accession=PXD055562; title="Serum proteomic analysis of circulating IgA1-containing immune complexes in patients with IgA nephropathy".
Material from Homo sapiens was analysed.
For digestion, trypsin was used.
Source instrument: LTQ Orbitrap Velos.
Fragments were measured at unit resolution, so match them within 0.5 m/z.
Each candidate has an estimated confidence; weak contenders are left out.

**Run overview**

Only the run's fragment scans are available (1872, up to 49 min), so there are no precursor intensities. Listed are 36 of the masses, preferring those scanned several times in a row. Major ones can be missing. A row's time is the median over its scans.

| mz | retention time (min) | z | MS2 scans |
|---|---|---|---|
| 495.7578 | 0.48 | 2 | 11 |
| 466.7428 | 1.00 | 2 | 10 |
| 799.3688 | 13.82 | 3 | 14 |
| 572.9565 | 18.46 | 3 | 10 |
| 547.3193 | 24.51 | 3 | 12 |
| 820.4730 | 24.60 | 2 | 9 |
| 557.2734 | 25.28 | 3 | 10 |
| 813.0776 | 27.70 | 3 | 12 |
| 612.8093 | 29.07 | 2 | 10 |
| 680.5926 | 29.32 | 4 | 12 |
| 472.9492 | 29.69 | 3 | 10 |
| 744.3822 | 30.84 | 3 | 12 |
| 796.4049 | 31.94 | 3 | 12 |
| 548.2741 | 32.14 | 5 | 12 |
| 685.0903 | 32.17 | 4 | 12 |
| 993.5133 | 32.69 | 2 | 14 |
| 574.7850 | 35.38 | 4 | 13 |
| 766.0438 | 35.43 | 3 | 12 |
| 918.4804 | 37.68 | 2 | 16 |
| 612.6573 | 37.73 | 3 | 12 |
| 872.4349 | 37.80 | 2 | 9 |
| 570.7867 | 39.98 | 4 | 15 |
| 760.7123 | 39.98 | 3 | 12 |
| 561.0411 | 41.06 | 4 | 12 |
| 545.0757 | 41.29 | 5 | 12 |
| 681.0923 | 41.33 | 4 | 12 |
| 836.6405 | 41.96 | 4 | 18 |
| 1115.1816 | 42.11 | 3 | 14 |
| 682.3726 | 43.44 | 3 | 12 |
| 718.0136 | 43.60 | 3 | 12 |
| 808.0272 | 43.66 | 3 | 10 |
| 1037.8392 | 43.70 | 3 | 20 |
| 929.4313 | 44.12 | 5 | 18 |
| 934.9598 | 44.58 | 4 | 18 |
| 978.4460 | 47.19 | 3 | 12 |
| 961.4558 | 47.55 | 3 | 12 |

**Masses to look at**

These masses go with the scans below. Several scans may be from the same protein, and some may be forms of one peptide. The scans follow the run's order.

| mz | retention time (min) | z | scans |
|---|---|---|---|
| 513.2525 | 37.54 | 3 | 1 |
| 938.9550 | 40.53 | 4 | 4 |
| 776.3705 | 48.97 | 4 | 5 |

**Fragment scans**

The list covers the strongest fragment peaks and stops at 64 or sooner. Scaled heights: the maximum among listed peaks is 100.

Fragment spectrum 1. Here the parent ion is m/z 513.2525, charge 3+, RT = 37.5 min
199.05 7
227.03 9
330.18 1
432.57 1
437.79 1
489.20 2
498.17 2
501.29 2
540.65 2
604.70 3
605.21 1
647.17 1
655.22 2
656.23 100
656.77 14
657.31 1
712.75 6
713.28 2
Proposed peptide: LLCQCLGFGSGHFR [90%]
Assigned peaks:
199.05 7 a2
227.03 9 b2
330.18 1 ?
432.57 1 ?
437.79 1 ?
489.20 2 ?
498.17 2 ?
501.29 2 ?
540.65 2 ?
604.70 3 y11++
605.21 1 ?
647.17 1 ?
655.22 2 ?
656.23 100 y12++
656.77 14 ?
657.31 1 ?
712.75 6 y13++
713.28 2 ?

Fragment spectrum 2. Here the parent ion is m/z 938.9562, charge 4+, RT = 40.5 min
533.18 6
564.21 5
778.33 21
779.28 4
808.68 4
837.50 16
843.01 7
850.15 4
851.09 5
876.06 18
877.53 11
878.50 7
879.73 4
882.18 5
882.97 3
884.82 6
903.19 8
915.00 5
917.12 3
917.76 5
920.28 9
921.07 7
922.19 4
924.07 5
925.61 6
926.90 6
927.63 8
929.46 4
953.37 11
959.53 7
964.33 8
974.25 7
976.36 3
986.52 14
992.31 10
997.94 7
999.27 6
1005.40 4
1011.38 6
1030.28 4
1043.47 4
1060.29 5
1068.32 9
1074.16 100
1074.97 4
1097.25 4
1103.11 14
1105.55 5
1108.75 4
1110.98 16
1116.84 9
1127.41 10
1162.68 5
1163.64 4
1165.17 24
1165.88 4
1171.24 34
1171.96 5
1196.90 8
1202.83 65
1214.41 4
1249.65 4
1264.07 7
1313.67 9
Proposed peptide: AAVYQPQPHPQPPPYGHCVTDSGVVYSVGM(ox)QWLK [95%]
Assigned peaks:
533.18 6 b5
564.21 5 ?
778.33 21 y6
779.28 4 y6 isotope
808.68 4 ?
837.50 16 ?
843.01 7 ?
850.15 4 ?
851.09 5 ?
876.06 18 b25+++
877.53 11 y7
878.50 7 y7 isotope
879.73 4 ?
882.18 5 ?
882.97 3 ?
884.82 6 ?
903.19 8 ?
915.00 5 ?
917.12 3 ?
917.76 5 ?
920.28 9 ?
921.07 7 ?
922.19 4 ?
924.07 5 ?
925.61 6 ?
926.90 6 ?
927.63 8 ?
929.46 4 ?
953.37 11 ?
959.53 7 ?
964.33 8 y8
974.25 7 ?
976.36 3 ?
986.52 14 ?
992.31 10 b9
997.94 7 ?
999.27 6 ?
1005.40 4 ?
1011.38 6 ?
1030.28 4 ?
1043.47 4 ?
1060.29 5 ?
1068.32 9 ?
1074.16 100 y29+++
1074.97 4 ?
1097.25 4 ?
1103.11 14 b31+++
1105.55 5 ?
1108.75 4 ?
1110.98 16 ?
1116.84 9 y30+++
1127.41 10 y9
1162.68 5 ?
1163.64 4 ?
1165.17 24 b32+++ or y31-H2O+++
1165.88 4 ?
1171.24 34 y21++ or y31+++
1171.96 5 ?
1196.90 8 ?
1202.83 65 b33+++
1214.41 4 b23++
1249.65 4 ?
1264.07 7 b24++
1313.67 9 b25++

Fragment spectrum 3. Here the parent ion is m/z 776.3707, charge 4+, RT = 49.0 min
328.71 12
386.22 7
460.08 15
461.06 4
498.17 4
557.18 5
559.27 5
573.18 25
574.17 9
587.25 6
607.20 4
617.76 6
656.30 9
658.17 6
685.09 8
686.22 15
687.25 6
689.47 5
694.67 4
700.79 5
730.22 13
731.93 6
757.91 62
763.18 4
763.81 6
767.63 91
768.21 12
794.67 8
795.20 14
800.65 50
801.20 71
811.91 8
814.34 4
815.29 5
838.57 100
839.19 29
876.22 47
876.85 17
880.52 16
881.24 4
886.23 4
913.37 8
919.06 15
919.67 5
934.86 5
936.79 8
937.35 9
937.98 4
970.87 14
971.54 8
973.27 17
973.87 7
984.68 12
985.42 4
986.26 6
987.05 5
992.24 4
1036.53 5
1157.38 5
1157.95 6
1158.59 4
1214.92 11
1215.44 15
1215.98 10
Proposed peptide: QGYQLIEGNQVLHSFTAVCQDDGTWHR [99%]
Assigned peaks:
328.71 12 y5++
386.22 7 y6++
460.08 15 b4-NH3
461.06 4 b4-NH3 isotope
498.17 4 y3
557.18 5 ?
559.27 5 y9++
573.18 25 b5-NH3
574.17 9 b5-NH3 isotope
587.25 6 ?
607.20 4 ?
617.76 6 ?
656.30 9 y5
658.17 6 ?
685.09 8 ?
686.22 15 ?
687.25 6 ?
689.47 5 ?
694.67 4 ?
700.79 5 ?
730.22 13 ?
731.93 6 ?
757.91 62 y20+++
763.18 4 ?
763.81 6 ?
767.63 91 ?
768.21 12 y13++
794.67 8 ?
795.20 14 ?
800.65 50 y21+++
801.20 71 ?
811.91 8 y14++
814.34 4 b7-H2O
815.29 5 ?
838.57 100 y22+++
839.19 29 ?
876.22 47 y23+++
876.85 17 ?
880.52 16 y15++
881.24 4 ?
886.23 4 ?
913.37 8 ?
919.06 15 y24+++
919.67 5 ?
934.86 5 ?
936.79 8 ?
937.35 9 y16++
937.98 4 ?
970.87 14 ?
971.54 8 ?
973.27 17 y25+++
973.87 7 ?
984.68 12 b18-H2O++
985.42 4 ?
986.26 6 ?
987.05 5 ?
992.24 4 ?
1036.53 5 ?
1157.38 5 ?
1157.95 6 ?
1158.59 4 ?
1214.92 11 ?
1215.44 15 ?
1215.98 10 ?

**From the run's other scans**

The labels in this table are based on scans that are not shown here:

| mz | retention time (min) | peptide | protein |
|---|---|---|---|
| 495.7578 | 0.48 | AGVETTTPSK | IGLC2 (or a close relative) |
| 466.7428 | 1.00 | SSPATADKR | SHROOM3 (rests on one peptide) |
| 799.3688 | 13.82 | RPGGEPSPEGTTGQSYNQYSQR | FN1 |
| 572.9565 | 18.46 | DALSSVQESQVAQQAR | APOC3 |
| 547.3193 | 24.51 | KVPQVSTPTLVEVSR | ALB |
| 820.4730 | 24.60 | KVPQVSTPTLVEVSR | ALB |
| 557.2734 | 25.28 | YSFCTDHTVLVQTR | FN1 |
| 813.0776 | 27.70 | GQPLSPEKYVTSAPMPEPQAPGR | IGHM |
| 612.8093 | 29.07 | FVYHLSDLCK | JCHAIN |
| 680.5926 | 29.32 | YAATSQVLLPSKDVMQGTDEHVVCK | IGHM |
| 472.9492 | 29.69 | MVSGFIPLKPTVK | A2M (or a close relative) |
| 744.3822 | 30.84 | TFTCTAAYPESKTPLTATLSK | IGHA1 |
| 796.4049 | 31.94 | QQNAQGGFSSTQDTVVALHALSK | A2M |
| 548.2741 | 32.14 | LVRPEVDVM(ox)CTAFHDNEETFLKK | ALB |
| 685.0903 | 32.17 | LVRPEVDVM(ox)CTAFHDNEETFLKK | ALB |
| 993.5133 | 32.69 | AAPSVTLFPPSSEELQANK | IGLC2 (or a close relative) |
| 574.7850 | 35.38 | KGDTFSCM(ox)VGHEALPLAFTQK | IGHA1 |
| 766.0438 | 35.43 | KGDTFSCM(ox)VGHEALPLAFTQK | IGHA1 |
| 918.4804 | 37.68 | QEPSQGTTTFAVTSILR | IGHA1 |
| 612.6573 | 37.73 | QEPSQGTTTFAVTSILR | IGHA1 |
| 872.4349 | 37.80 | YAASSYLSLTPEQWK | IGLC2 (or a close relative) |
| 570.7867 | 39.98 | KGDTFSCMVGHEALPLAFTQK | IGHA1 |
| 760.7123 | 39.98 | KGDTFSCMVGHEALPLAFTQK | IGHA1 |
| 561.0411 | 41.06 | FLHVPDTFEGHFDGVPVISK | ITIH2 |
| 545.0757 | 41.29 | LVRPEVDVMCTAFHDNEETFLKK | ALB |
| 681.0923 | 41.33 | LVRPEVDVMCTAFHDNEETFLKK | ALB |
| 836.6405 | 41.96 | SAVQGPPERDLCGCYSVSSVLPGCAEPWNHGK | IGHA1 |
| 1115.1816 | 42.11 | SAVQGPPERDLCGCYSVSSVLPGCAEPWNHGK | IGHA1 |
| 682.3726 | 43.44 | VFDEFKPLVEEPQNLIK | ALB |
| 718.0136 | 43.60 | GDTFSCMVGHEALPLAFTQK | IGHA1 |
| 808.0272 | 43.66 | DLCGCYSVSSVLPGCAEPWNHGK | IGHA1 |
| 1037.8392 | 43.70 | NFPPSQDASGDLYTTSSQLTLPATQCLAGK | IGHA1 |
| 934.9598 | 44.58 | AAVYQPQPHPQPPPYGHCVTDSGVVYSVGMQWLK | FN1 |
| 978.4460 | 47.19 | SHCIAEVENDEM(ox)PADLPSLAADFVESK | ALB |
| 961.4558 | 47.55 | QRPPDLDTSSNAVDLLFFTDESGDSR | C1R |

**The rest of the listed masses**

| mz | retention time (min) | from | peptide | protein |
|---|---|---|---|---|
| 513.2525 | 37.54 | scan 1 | LLCQCLGFGSGHFR | FN1 |
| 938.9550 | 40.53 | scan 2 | AAVYQPQPHPQPPPYGHCVTDSGVVYSVGM(ox)QWLK | FN1 |
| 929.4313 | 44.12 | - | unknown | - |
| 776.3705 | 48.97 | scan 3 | QGYQLIEGNQVLHSFTAVCQDDGTWHR | C1R |

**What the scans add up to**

- Scans 1 and 2: 2 peptides of Fibronectin (FN1, P02751). These scans cover residues 291-324 and 2322-2335 of its 2477 residues.